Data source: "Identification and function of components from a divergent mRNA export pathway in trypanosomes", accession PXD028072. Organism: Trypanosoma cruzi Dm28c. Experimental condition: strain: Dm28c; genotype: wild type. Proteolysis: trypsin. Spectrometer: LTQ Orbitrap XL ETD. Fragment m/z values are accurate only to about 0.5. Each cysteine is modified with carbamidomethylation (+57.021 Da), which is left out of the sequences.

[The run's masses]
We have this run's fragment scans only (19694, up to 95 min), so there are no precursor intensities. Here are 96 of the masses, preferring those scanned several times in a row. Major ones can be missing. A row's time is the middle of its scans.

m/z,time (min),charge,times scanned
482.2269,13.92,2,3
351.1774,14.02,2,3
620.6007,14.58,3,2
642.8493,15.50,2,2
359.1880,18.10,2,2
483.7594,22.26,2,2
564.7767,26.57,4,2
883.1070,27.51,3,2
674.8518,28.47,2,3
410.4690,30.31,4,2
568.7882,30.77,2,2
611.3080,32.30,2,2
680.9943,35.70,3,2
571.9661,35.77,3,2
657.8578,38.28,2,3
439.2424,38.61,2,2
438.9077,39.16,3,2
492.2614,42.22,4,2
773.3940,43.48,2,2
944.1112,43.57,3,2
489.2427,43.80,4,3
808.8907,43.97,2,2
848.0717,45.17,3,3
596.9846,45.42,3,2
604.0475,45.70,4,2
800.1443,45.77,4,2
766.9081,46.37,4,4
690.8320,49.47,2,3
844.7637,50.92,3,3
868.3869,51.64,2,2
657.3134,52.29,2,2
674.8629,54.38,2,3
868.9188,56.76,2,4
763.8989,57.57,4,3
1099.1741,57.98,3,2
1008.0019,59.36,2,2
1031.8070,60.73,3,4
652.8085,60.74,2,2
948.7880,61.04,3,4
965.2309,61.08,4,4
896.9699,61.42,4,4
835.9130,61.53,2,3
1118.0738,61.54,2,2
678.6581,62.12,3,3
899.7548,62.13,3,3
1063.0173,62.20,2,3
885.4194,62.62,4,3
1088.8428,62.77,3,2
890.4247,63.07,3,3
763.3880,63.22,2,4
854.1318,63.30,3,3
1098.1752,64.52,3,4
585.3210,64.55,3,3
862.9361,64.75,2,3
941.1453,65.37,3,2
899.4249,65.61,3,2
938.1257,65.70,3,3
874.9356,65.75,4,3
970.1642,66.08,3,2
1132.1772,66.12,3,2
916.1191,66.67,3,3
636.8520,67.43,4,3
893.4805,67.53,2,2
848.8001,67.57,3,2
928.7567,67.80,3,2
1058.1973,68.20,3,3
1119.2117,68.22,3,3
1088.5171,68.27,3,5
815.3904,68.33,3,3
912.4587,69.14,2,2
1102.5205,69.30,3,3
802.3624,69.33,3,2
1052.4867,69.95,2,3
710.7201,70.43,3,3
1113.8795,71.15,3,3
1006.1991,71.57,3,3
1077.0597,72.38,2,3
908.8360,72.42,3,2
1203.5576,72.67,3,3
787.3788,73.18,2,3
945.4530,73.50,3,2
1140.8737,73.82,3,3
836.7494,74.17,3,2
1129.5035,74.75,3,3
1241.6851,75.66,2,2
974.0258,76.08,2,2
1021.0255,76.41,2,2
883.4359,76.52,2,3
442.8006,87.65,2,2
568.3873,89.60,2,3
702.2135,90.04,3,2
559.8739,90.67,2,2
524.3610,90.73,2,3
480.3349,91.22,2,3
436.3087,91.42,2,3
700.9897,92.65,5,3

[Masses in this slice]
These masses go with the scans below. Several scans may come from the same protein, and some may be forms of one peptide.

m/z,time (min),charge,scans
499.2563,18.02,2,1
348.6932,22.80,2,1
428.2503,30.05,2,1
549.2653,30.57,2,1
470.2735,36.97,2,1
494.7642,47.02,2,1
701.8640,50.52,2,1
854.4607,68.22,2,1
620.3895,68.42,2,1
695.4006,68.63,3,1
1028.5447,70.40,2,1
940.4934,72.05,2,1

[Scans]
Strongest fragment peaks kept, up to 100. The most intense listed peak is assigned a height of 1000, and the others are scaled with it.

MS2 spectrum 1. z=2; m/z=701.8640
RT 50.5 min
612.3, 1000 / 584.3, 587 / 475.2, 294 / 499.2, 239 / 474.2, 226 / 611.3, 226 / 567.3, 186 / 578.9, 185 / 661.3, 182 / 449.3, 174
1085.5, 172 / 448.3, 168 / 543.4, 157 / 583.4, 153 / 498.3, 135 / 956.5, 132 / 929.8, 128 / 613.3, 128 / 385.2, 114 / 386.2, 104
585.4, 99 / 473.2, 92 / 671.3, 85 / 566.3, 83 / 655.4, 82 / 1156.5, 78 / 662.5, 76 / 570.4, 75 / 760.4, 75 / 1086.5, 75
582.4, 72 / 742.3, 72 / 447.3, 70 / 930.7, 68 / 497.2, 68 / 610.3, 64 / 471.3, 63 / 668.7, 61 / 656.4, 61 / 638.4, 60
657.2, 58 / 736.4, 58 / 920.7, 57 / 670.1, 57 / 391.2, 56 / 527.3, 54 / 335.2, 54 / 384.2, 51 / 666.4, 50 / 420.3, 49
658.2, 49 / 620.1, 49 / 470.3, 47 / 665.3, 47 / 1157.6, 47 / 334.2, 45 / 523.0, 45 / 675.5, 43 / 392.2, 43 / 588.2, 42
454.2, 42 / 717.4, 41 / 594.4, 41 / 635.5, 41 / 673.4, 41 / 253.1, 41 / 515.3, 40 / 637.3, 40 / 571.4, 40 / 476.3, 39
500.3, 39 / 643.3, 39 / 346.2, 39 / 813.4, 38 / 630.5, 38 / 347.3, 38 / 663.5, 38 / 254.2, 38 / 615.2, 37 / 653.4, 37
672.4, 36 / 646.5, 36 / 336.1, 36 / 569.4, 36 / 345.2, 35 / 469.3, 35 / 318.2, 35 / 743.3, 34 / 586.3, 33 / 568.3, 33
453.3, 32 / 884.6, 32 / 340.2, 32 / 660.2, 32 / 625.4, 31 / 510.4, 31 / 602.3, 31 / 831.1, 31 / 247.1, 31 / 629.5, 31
Explained peaks:
* 247.1 = b2
* 318.2 = b3
* 475.2 = y4
* 476.3 = y4 isotope
* 543.4 = y10++
* 578.9 = y11++
* 625.4 = b6-H2O
* 661.3 = y6
* 760.4 = y7
* 1085.5 = y10
* 1086.5 = y10 isotope
* 1156.5 = y11
Candidate sequences:
1. VFAPDLVGENDVK [90%]
Protein: Putative inositol 5-phosphatase 1 (C3747_284g18, A0A2V2VED7)

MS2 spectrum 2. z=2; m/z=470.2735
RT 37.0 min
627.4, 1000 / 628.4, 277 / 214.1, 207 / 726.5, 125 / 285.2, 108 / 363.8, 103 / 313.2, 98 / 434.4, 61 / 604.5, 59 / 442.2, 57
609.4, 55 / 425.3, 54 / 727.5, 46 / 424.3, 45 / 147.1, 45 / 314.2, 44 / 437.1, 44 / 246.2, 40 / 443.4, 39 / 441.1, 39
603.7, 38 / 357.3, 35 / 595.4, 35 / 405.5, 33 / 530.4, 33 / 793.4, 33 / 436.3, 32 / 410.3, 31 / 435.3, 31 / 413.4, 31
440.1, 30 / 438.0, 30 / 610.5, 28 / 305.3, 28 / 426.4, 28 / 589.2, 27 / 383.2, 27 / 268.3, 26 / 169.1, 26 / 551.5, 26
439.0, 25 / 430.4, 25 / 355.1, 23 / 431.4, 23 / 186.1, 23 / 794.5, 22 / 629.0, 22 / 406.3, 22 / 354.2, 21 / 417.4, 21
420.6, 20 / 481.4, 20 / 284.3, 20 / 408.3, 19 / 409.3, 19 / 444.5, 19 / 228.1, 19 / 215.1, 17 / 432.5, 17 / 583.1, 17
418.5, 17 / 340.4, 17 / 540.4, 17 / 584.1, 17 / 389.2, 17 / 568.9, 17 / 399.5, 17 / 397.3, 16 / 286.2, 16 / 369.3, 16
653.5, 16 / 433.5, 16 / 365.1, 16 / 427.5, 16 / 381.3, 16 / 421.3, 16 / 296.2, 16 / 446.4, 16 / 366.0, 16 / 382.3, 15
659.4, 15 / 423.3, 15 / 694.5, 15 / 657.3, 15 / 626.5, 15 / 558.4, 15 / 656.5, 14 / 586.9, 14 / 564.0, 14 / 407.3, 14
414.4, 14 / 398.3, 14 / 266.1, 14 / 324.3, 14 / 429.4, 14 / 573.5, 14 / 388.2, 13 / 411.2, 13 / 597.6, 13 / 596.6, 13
Explained peaks:
* 147.1 = y1
* 186.1 = a3
* 214.1 = b3
* 285.2 = a4
* 313.2 = b4
* 363.8 = y6++
* 383.2 = y3
* 410.3 = b5
* 530.4 = y4
* 609.4 = y5-H2O
* 627.4 = y5
* 628.4 = y5 isotope
* 726.5 = y6
* 727.5 = y6 isotope
* 793.4 = b8
Candidate sequences:
1. GGVVPFVHK [99%]
Protein: Histone H2A (C3747_23g159, A0A2V2UZ68)

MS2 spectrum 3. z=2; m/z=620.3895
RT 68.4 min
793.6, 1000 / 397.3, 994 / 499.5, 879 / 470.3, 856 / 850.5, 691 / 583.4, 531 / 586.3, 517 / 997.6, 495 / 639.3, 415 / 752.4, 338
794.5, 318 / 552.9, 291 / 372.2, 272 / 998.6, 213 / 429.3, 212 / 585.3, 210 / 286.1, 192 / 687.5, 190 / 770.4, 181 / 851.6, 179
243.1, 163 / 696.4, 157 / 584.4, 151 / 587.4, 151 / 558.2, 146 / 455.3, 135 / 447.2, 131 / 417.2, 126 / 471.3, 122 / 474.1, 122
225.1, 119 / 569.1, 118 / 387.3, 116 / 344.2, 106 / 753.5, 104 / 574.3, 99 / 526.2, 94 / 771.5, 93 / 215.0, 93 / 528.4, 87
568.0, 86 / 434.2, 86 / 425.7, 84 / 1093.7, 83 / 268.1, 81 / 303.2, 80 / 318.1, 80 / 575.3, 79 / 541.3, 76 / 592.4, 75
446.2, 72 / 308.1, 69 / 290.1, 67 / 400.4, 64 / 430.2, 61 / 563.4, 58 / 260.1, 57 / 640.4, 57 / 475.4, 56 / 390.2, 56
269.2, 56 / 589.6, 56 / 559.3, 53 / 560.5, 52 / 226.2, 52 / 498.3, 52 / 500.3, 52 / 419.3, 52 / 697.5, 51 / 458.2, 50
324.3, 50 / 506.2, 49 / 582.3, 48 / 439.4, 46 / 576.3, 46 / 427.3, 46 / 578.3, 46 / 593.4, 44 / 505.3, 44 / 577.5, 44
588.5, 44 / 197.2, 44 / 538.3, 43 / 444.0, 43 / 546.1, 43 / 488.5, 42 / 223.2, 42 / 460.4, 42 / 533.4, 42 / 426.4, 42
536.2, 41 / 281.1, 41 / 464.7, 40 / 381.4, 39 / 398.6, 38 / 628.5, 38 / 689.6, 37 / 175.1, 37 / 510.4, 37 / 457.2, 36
Explained peaks:
* 215.0 = a2
* 225.1 = b2-H2O
* 243.1 = b2
* 260.1 = y2
* 372.2 = b3-H2O
* 390.2 = b3
* 397.3 = y7++
* 419.3 = a4
* 425.7 = y8++
* 429.3 = b4-H2O
* 447.2 = b4
* 470.3 = y4
* 471.3 = y4 isotope
* 499.5 = y9++
* 526.2 = b5-H2O
* 583.4 = y5
* 584.4 = y5 isotope
* 639.3 = b6-H2O
* 640.4 = b6-H2O isotope
* 696.4 = y6
* 697.5 = y6 isotope
* 752.4 = b7-H2O
* 753.5 = b7-H2O isotope
* 770.4 = b7
* 771.5 = b7 isotope
* 793.6 = y7
* 794.5 = y7 isotope
* 850.5 = y8
* 851.6 = y8 isotope
* 997.6 = y9
* 998.6 = y9 isotope
* 1093.7 = b10
Candidate sequences:
1. EIFGPIIPIIK [99%]
Protein: Aldehyde dehydrogenase (TCDM_03177, V5BU29)

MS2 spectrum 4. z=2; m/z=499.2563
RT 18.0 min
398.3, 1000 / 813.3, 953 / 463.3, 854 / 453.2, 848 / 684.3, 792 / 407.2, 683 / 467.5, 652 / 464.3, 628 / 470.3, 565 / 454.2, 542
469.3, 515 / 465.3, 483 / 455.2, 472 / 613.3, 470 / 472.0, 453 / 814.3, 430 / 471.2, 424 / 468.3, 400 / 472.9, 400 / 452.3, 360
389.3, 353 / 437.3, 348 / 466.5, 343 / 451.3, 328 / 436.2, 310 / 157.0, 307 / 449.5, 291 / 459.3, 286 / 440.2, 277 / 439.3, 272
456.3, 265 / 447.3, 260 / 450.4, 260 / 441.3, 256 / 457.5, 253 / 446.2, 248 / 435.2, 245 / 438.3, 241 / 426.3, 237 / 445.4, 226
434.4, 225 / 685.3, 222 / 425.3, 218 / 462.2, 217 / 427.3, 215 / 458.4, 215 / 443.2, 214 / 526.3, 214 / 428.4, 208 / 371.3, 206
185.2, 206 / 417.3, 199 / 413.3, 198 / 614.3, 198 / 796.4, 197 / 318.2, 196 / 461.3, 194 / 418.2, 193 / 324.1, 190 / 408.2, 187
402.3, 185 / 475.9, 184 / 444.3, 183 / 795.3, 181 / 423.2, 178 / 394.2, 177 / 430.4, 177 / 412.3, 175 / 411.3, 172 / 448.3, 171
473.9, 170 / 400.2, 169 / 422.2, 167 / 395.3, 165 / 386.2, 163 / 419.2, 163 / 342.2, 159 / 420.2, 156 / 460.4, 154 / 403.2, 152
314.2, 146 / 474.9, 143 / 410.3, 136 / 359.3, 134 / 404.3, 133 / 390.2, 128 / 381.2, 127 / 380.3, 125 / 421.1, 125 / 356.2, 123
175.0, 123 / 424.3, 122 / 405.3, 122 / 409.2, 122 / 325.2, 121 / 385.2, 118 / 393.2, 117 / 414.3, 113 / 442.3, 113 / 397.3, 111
Explained peaks:
* 157.0 = a2
* 185.2 = b2
* 314.2 = b3
* 318.2 = y3
* 385.2 = b4
* 389.3 = y4
* 390.2 = y4 isotope
* 407.2 = y8++
* 526.3 = y5
* 613.3 = y6
* 614.3 = y6 isotope
* 684.3 = y7
* 685.3 = y7 isotope
* 813.3 = y8
* 814.3 = y8 isotope
Candidate sequences:
1. AIEASHAGNK [99%]
Protein: Ribose 5-phosphate isomerase (TCDM_14453, V5DCW6)

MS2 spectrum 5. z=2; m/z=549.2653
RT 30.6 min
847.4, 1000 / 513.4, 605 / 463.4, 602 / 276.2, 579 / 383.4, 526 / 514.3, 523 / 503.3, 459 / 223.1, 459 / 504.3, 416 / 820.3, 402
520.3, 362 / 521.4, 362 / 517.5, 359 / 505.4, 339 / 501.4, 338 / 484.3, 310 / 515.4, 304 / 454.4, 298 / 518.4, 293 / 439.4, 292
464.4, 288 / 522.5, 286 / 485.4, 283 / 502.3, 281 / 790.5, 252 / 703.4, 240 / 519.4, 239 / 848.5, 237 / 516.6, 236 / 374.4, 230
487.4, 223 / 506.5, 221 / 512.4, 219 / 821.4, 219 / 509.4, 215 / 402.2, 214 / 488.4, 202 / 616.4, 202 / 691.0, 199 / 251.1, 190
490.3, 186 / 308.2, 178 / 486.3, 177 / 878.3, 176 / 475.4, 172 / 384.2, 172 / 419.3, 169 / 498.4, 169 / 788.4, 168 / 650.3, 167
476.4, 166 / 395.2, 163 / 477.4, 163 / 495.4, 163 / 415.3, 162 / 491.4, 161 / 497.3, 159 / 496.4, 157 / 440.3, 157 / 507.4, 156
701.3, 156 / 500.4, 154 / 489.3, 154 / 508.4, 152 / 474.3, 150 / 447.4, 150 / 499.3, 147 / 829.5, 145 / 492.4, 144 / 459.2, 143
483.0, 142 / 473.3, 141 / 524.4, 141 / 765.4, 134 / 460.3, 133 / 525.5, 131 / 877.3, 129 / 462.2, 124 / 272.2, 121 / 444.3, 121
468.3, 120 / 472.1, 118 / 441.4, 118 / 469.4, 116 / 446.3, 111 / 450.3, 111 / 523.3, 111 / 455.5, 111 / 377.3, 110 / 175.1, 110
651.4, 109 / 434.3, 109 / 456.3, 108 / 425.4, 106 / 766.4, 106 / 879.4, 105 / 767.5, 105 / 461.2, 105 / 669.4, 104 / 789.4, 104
Explained peaks:
* 175.1 = y1
* 223.1 = a2
* 251.1 = b2
* 308.2 = b3
* 395.2 = b4
* 402.2 = y3
* 501.4 = y4
* 616.4 = y5
* 703.4 = y6
* 790.5 = y7
* 847.4 = y8
* 848.5 = y8 isotope
Candidate sequences:
1. SYGSSDVQVR [99%]
Protein: FAD/NAD(P)-binding domain-containing protein (TCDM_05937, V5AXT2)

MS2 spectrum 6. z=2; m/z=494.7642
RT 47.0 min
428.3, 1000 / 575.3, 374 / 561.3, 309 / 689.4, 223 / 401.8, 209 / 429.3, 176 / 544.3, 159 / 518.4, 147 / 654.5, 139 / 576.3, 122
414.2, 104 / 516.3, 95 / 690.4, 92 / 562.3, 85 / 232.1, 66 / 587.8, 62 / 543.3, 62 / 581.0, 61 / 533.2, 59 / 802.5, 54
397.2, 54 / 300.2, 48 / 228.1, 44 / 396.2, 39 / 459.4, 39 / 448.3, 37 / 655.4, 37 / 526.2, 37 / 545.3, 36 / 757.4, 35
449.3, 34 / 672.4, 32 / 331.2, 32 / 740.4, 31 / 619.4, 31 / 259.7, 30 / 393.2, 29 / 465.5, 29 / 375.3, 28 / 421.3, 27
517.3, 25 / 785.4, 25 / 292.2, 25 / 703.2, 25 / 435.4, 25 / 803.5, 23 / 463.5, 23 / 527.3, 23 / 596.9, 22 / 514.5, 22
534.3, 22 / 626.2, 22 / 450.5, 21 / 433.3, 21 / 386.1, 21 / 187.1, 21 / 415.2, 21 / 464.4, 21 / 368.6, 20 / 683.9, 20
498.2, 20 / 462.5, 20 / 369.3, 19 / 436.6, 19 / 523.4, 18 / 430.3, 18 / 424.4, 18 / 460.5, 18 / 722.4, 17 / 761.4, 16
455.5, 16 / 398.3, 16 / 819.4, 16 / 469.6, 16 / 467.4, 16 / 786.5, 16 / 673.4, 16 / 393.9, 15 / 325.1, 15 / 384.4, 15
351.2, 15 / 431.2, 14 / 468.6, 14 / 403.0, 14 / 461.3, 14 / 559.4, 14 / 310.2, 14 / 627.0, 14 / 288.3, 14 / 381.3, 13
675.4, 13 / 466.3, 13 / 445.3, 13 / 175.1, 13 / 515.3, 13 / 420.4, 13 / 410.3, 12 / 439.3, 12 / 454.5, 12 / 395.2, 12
Explained peaks:
* 187.1 = b2
* 232.1 = y2
* 300.2 = b3
* 331.2 = y3
* 396.2 = b4-H2O
* 397.2 = b4-NH3
* 398.3 = b4-NH3 isotope
* 401.8 = y7++
* 414.2 = b4
* 415.2 = b4 isotope
* 428.3 = y4
* 429.3 = y4 isotope
* 543.3 = b5-H2O
* 544.3 = b5-NH3
* 545.3 = b5-NH3 isotope
* 561.3 = b5
* 562.3 = b5 isotope
* 575.3 = y5
* 576.3 = y5 isotope
* 672.4 = y6-NH3
* 673.4 = y6-NH3 isotope
* 689.4 = y6
* 690.4 = y6 isotope
* 740.4 = b7-NH3
* 757.4 = b7
* 802.5 = y7
* 803.5 = y7 isotope
Candidate sequences:
1. ADLNFPVGR [99%]
Protein: Histone H2A (C3747_23g159, A0A2V2UZ68)

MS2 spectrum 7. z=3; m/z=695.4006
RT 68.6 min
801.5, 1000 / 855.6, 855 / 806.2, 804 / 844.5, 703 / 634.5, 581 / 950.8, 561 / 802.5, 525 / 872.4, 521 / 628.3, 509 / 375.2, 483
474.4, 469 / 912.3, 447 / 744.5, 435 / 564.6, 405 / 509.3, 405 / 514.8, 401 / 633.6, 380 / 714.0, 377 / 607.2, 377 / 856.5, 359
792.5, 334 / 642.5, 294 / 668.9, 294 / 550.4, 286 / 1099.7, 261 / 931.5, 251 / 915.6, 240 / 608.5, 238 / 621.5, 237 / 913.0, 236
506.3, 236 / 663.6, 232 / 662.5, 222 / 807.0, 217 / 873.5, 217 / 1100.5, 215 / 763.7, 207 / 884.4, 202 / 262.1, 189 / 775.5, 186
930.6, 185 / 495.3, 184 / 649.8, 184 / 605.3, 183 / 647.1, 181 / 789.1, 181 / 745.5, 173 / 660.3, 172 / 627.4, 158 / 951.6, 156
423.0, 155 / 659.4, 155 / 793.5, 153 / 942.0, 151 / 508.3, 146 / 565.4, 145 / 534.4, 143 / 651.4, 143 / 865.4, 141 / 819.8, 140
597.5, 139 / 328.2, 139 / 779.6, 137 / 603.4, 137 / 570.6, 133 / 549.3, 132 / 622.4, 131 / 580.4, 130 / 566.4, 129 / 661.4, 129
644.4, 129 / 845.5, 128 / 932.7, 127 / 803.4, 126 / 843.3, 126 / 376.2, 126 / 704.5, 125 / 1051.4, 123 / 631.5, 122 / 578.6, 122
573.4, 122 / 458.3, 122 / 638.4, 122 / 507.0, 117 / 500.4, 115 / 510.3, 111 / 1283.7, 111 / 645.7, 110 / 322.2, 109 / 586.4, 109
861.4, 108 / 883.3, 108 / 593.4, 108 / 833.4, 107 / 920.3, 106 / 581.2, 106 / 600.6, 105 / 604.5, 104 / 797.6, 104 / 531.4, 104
Explained peaks:
* 262.1 = y2
* 375.2 = y3
* 376.2 = y3 isotope
* 474.4 = y4
* 509.3 = b6
* 510.3 = b6 isotope
* 550.4 = b12++
* 573.4 = y5
* 580.4 = b7
* 603.4 = y12++
* 607.2 = b13++
* 633.6 = b14-H2O++
* 642.5 = b14++
* 647.1 = y13++
* 651.4 = a8
* 744.5 = y7
* 745.5 = y7 isotope
* 792.5 = b9
* 793.5 = b9 isotope
* 801.5 = y8
* 802.5 = y8 isotope
* 806.2 = b18++
* 855.6 = b19++
* 872.4 = y9
* 873.5 = y9 isotope
* 912.3 = b20++
* 950.8 = y20++
* 1099.7 = b12
* 1100.5 = b12 isotope
* 1283.7 = b14
Candidate sequences:
1. IAPAGVAVLSGYLAGGNVVLSR [99%]
Protein: Lysophospholipase (TCDM_07218, V5AV05)

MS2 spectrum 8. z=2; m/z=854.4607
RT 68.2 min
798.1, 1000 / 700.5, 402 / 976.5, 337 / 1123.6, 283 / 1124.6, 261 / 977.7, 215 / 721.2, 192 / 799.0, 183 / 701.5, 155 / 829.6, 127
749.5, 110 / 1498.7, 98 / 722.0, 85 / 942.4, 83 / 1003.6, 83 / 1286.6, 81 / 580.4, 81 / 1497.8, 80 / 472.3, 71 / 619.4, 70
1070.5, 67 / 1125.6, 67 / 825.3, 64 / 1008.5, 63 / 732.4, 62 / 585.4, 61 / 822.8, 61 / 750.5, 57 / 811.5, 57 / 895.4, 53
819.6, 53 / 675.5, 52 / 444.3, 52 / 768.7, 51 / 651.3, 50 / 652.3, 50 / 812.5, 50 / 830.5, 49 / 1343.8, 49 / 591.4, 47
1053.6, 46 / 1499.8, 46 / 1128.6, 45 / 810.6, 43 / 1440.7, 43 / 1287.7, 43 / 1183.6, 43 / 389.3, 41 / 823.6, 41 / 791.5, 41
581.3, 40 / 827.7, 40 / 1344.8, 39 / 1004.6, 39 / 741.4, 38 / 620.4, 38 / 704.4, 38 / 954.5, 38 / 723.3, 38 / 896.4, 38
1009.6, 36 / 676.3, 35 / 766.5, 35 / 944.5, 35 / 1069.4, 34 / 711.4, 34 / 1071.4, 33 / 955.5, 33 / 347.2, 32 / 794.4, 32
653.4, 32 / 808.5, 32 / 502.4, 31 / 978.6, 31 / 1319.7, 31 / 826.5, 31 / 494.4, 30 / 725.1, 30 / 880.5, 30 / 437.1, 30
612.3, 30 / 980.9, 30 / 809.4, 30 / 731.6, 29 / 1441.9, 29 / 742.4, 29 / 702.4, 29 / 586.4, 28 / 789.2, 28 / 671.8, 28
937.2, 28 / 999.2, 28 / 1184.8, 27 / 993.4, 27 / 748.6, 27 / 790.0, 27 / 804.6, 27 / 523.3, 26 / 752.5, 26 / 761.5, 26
Explained peaks:
* 347.2 = b4-H2O
* 389.3 = y3
* 502.4 = y4
* 700.5 = y6
* 701.5 = y6 isotope
* 721.2 = y12++
* 732.4 = b7
* 749.5 = y13++
* 798.1 = y14++
* 811.5 = y7-H2O
* 829.6 = y7
* 830.5 = y7 isotope
* 976.5 = y8
* 977.7 = y8 isotope
* 1008.5 = b9
* 1009.6 = b9 isotope
* 1123.6 = y9
* 1286.6 = y10
* 1287.7 = y10 isotope
* 1319.7 = b12
* 1343.8 = y11
* 1344.8 = y11 isotope
* 1440.7 = y12
* 1497.8 = y13
Candidate sequences:
1. IPGPGYFFEPTILTR [99%]
Protein: Aldehyde dehydrogenase (TCDM_03177, V5BU29)

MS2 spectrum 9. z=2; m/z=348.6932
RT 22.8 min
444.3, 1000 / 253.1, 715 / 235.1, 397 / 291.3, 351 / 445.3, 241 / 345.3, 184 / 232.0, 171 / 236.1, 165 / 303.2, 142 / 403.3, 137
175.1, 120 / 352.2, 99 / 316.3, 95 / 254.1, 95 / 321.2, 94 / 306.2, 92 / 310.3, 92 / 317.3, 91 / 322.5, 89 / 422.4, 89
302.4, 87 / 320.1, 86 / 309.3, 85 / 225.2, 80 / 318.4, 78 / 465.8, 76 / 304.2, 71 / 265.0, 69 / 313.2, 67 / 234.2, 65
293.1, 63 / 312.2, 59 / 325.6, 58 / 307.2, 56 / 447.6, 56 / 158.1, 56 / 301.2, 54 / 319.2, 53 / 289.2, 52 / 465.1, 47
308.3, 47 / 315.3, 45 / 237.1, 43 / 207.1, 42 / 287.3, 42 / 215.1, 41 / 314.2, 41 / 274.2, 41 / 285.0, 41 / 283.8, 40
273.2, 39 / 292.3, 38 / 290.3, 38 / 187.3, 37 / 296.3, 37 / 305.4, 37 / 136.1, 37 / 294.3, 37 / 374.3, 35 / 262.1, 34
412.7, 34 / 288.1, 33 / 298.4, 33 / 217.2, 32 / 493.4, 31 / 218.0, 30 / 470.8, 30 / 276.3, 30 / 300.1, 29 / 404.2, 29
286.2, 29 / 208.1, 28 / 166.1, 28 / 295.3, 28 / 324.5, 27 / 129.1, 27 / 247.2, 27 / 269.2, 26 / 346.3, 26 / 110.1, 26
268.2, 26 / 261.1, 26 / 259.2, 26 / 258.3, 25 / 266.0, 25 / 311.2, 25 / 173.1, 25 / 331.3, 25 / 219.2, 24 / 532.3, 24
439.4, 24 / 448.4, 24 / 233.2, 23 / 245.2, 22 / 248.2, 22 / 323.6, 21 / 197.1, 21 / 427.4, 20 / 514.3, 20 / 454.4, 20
Explained peaks: no ion series assigned
Candidate sequences: unassigned

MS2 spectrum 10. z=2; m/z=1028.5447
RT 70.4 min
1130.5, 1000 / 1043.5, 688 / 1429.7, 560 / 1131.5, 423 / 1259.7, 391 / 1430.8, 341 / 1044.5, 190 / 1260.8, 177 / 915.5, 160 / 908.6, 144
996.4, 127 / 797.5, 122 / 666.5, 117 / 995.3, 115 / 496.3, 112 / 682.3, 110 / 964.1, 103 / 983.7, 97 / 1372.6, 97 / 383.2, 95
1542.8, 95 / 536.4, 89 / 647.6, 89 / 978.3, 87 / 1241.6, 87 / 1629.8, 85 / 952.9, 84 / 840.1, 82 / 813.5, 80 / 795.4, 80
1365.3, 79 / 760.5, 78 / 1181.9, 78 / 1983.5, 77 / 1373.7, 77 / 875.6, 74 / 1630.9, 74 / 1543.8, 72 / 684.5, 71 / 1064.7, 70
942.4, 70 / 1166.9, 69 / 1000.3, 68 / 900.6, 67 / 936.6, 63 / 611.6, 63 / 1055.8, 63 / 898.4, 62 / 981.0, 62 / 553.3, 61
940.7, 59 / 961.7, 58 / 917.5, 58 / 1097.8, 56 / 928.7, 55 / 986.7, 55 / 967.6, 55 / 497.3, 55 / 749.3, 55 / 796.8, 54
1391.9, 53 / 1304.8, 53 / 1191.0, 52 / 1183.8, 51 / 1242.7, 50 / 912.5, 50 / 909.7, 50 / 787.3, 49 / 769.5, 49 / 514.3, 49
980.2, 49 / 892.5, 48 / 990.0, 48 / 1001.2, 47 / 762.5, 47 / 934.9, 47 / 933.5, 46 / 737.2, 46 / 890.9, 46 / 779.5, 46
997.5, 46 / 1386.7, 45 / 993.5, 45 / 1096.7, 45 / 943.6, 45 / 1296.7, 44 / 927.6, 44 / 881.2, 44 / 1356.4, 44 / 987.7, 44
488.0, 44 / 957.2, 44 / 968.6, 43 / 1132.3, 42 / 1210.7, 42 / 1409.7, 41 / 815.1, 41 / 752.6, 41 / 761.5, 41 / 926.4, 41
Explained peaks:
* 496.3 = b5-H2O
* 514.3 = b5
* 666.5 = b7-H2O
* 684.5 = b7
* 760.5 = y6
* 761.5 = y6 isotope
* 769.5 = a8
* 779.5 = b8-H2O
* 797.5 = b8
* 875.6 = y7
* 908.6 = b9-H2O
* 909.7 = b9-H2O isotope
* 926.4 = b9
* 964.1 = y18++
* 1043.5 = y9
* 1044.5 = y9 isotope
* 1130.5 = y10
* 1131.5 = y10 isotope
* 1241.6 = y11-H2O
* 1242.7 = y11-H2O isotope
* 1259.7 = y11
* 1260.8 = y11 isotope
* 1296.7 = b13
* 1372.6 = y12
* 1373.7 = y12 isotope
* 1391.9 = b14-H2O
* 1409.7 = b14
* 1429.7 = y13
* 1430.8 = y13 isotope
* 1542.8 = y14
* 1543.8 = y14 isotope
* 1629.8 = y15
* 1630.9 = y15 isotope
Candidate sequences:
1. EALLSIGLESPADLTELER [99%]
Protein: Putative inositol 5-phosphatase 1 (C3747_284g18, A0A2V2VED7)

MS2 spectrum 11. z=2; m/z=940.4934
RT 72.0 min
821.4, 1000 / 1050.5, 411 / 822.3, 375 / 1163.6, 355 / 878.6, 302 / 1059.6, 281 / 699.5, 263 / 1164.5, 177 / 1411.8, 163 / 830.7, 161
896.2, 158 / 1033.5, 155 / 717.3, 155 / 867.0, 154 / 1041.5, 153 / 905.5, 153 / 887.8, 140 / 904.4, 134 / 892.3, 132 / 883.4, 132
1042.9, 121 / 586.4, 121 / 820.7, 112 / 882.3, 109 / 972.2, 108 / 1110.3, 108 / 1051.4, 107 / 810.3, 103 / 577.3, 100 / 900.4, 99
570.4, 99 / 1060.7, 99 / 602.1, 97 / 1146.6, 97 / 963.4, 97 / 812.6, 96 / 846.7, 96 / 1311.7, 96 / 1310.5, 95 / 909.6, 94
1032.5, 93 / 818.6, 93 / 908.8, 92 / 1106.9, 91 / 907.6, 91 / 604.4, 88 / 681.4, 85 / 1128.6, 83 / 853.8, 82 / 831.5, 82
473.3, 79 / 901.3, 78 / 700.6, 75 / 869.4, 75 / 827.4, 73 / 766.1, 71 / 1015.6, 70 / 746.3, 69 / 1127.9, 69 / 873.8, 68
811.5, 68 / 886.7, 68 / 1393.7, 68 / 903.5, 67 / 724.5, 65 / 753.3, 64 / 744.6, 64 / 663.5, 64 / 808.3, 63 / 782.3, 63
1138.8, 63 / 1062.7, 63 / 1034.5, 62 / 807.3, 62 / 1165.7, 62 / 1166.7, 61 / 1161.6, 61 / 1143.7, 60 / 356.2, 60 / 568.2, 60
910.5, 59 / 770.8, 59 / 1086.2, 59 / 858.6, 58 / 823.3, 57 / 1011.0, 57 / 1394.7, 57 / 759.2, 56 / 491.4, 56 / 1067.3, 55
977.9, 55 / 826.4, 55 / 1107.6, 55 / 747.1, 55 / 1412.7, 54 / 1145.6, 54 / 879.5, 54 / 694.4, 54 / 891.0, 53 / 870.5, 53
Explained peaks:
* 356.2 = b3
* 570.4 = b5
* 577.3 = y5
* 699.5 = b6-H2O
* 700.6 = b6-H2O isotope
* 717.3 = b6
* 724.5 = y6
* 812.6 = b7-H2O
* 821.4 = y7
* 822.3 = y7 isotope
* 904.4 = y8-H2O
* 1033.5 = y9-NH3
* 1034.5 = y9-NH3 isotope
* 1041.5 = b9-H2O
* 1050.5 = y9
* 1051.4 = y9 isotope
* 1059.6 = b9
* 1060.7 = b9 isotope
* 1145.6 = y10-H2O
* 1163.6 = y10
* 1164.5 = y10 isotope
* 1310.5 = y11
* 1393.7 = y12-H2O
* 1411.8 = y12
* 1412.7 = y12 isotope
Candidate sequences:
1. EIIITFLQTPFSGEER [99%]
Protein: Ribose 5-phosphate isomerase (TCDM_14453, V5DCW6)

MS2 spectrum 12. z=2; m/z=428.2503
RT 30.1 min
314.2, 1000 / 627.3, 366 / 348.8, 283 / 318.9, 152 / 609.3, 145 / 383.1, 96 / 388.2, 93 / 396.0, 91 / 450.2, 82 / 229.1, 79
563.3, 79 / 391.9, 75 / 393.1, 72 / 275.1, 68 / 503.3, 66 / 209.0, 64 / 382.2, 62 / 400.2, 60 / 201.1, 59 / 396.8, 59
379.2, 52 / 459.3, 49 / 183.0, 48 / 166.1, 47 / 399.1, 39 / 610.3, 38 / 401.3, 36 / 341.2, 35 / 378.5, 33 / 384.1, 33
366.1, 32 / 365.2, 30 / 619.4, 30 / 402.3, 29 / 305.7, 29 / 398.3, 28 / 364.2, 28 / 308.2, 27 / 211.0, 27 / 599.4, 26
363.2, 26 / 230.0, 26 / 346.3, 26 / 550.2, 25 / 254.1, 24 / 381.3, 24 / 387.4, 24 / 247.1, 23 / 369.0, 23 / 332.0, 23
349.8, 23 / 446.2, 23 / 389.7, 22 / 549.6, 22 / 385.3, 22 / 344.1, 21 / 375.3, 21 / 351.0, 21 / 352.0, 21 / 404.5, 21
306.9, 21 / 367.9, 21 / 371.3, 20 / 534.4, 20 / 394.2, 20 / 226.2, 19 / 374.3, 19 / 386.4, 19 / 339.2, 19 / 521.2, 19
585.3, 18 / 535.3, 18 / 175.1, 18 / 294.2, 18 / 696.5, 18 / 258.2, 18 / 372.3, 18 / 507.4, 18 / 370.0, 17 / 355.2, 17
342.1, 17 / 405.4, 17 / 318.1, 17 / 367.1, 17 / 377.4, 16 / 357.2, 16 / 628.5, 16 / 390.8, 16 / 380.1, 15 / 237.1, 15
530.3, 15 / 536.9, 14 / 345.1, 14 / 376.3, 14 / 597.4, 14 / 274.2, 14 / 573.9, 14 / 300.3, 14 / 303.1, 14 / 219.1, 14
Explained peaks: no ion series assigned
Candidate sequences: not identified

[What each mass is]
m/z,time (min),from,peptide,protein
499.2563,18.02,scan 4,AIEASHAGNK,Ribose 5-phosphate isomerase (V5DCW6)
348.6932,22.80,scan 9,unknown,-
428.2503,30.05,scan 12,unknown,-
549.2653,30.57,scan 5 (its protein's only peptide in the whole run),SYGSSDVQVR,FAD/NAD(P)-binding domain-containing protein (V5AXT2) (rests on one peptide)
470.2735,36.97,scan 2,GGVVPFVHK,Histone H2A (A0A2V2UZ68)
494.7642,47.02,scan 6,ADLNFPVGR,Histone H2A (A0A2V2UZ68)
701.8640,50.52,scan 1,VFAPDLVGENDVK,Putative inositol 5-phosphatase 1 (A0A2V2VED7)
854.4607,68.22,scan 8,IPGPGYFFEPTILTR,Aldehyde dehydrogenase (V5BU29)
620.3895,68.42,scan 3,EIFGPIIPIIK,Aldehyde dehydrogenase (V5BU29)
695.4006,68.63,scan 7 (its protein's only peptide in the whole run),IAPAGVAVLSGYLAGGNVVLSR,Lysophospholipase (V5AV05) (rests on one peptide)
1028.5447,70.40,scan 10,EALLSIGLESPADLTELER,Putative inositol 5-phosphatase 1 (A0A2V2VED7)
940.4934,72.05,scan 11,EIIITFLQTPFSGEER,Ribose 5-phosphate isomerase (V5DCW6)

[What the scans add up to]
- Scans 1 and 10: 2 peptides of Putative inositol 5-phosphatase 1 (C3747_284g18, A0A2V2VED7). These scans cover residues 1613-1631 and 2071-2083 of its 2561 residues.
- Scans 2 and 6: 2 peptides of Histone H2A (C3747_23g159, A0A2V2UZ68). These scans cover residues 72-80 and 156-164 of its 178 residues.
- Scans 3 and 8: 2 peptides of Aldehyde dehydrogenase (TCDM_03177, V5BU29). These scans cover residues 381-395 and 407-417 of its 504 residues.
- Scans 4 and 11: 2 peptides of Ribose 5-phosphate isomerase (TCDM_14453, V5DCW6). These scans cover residues 122-137 and 147-156 of its 159 residues.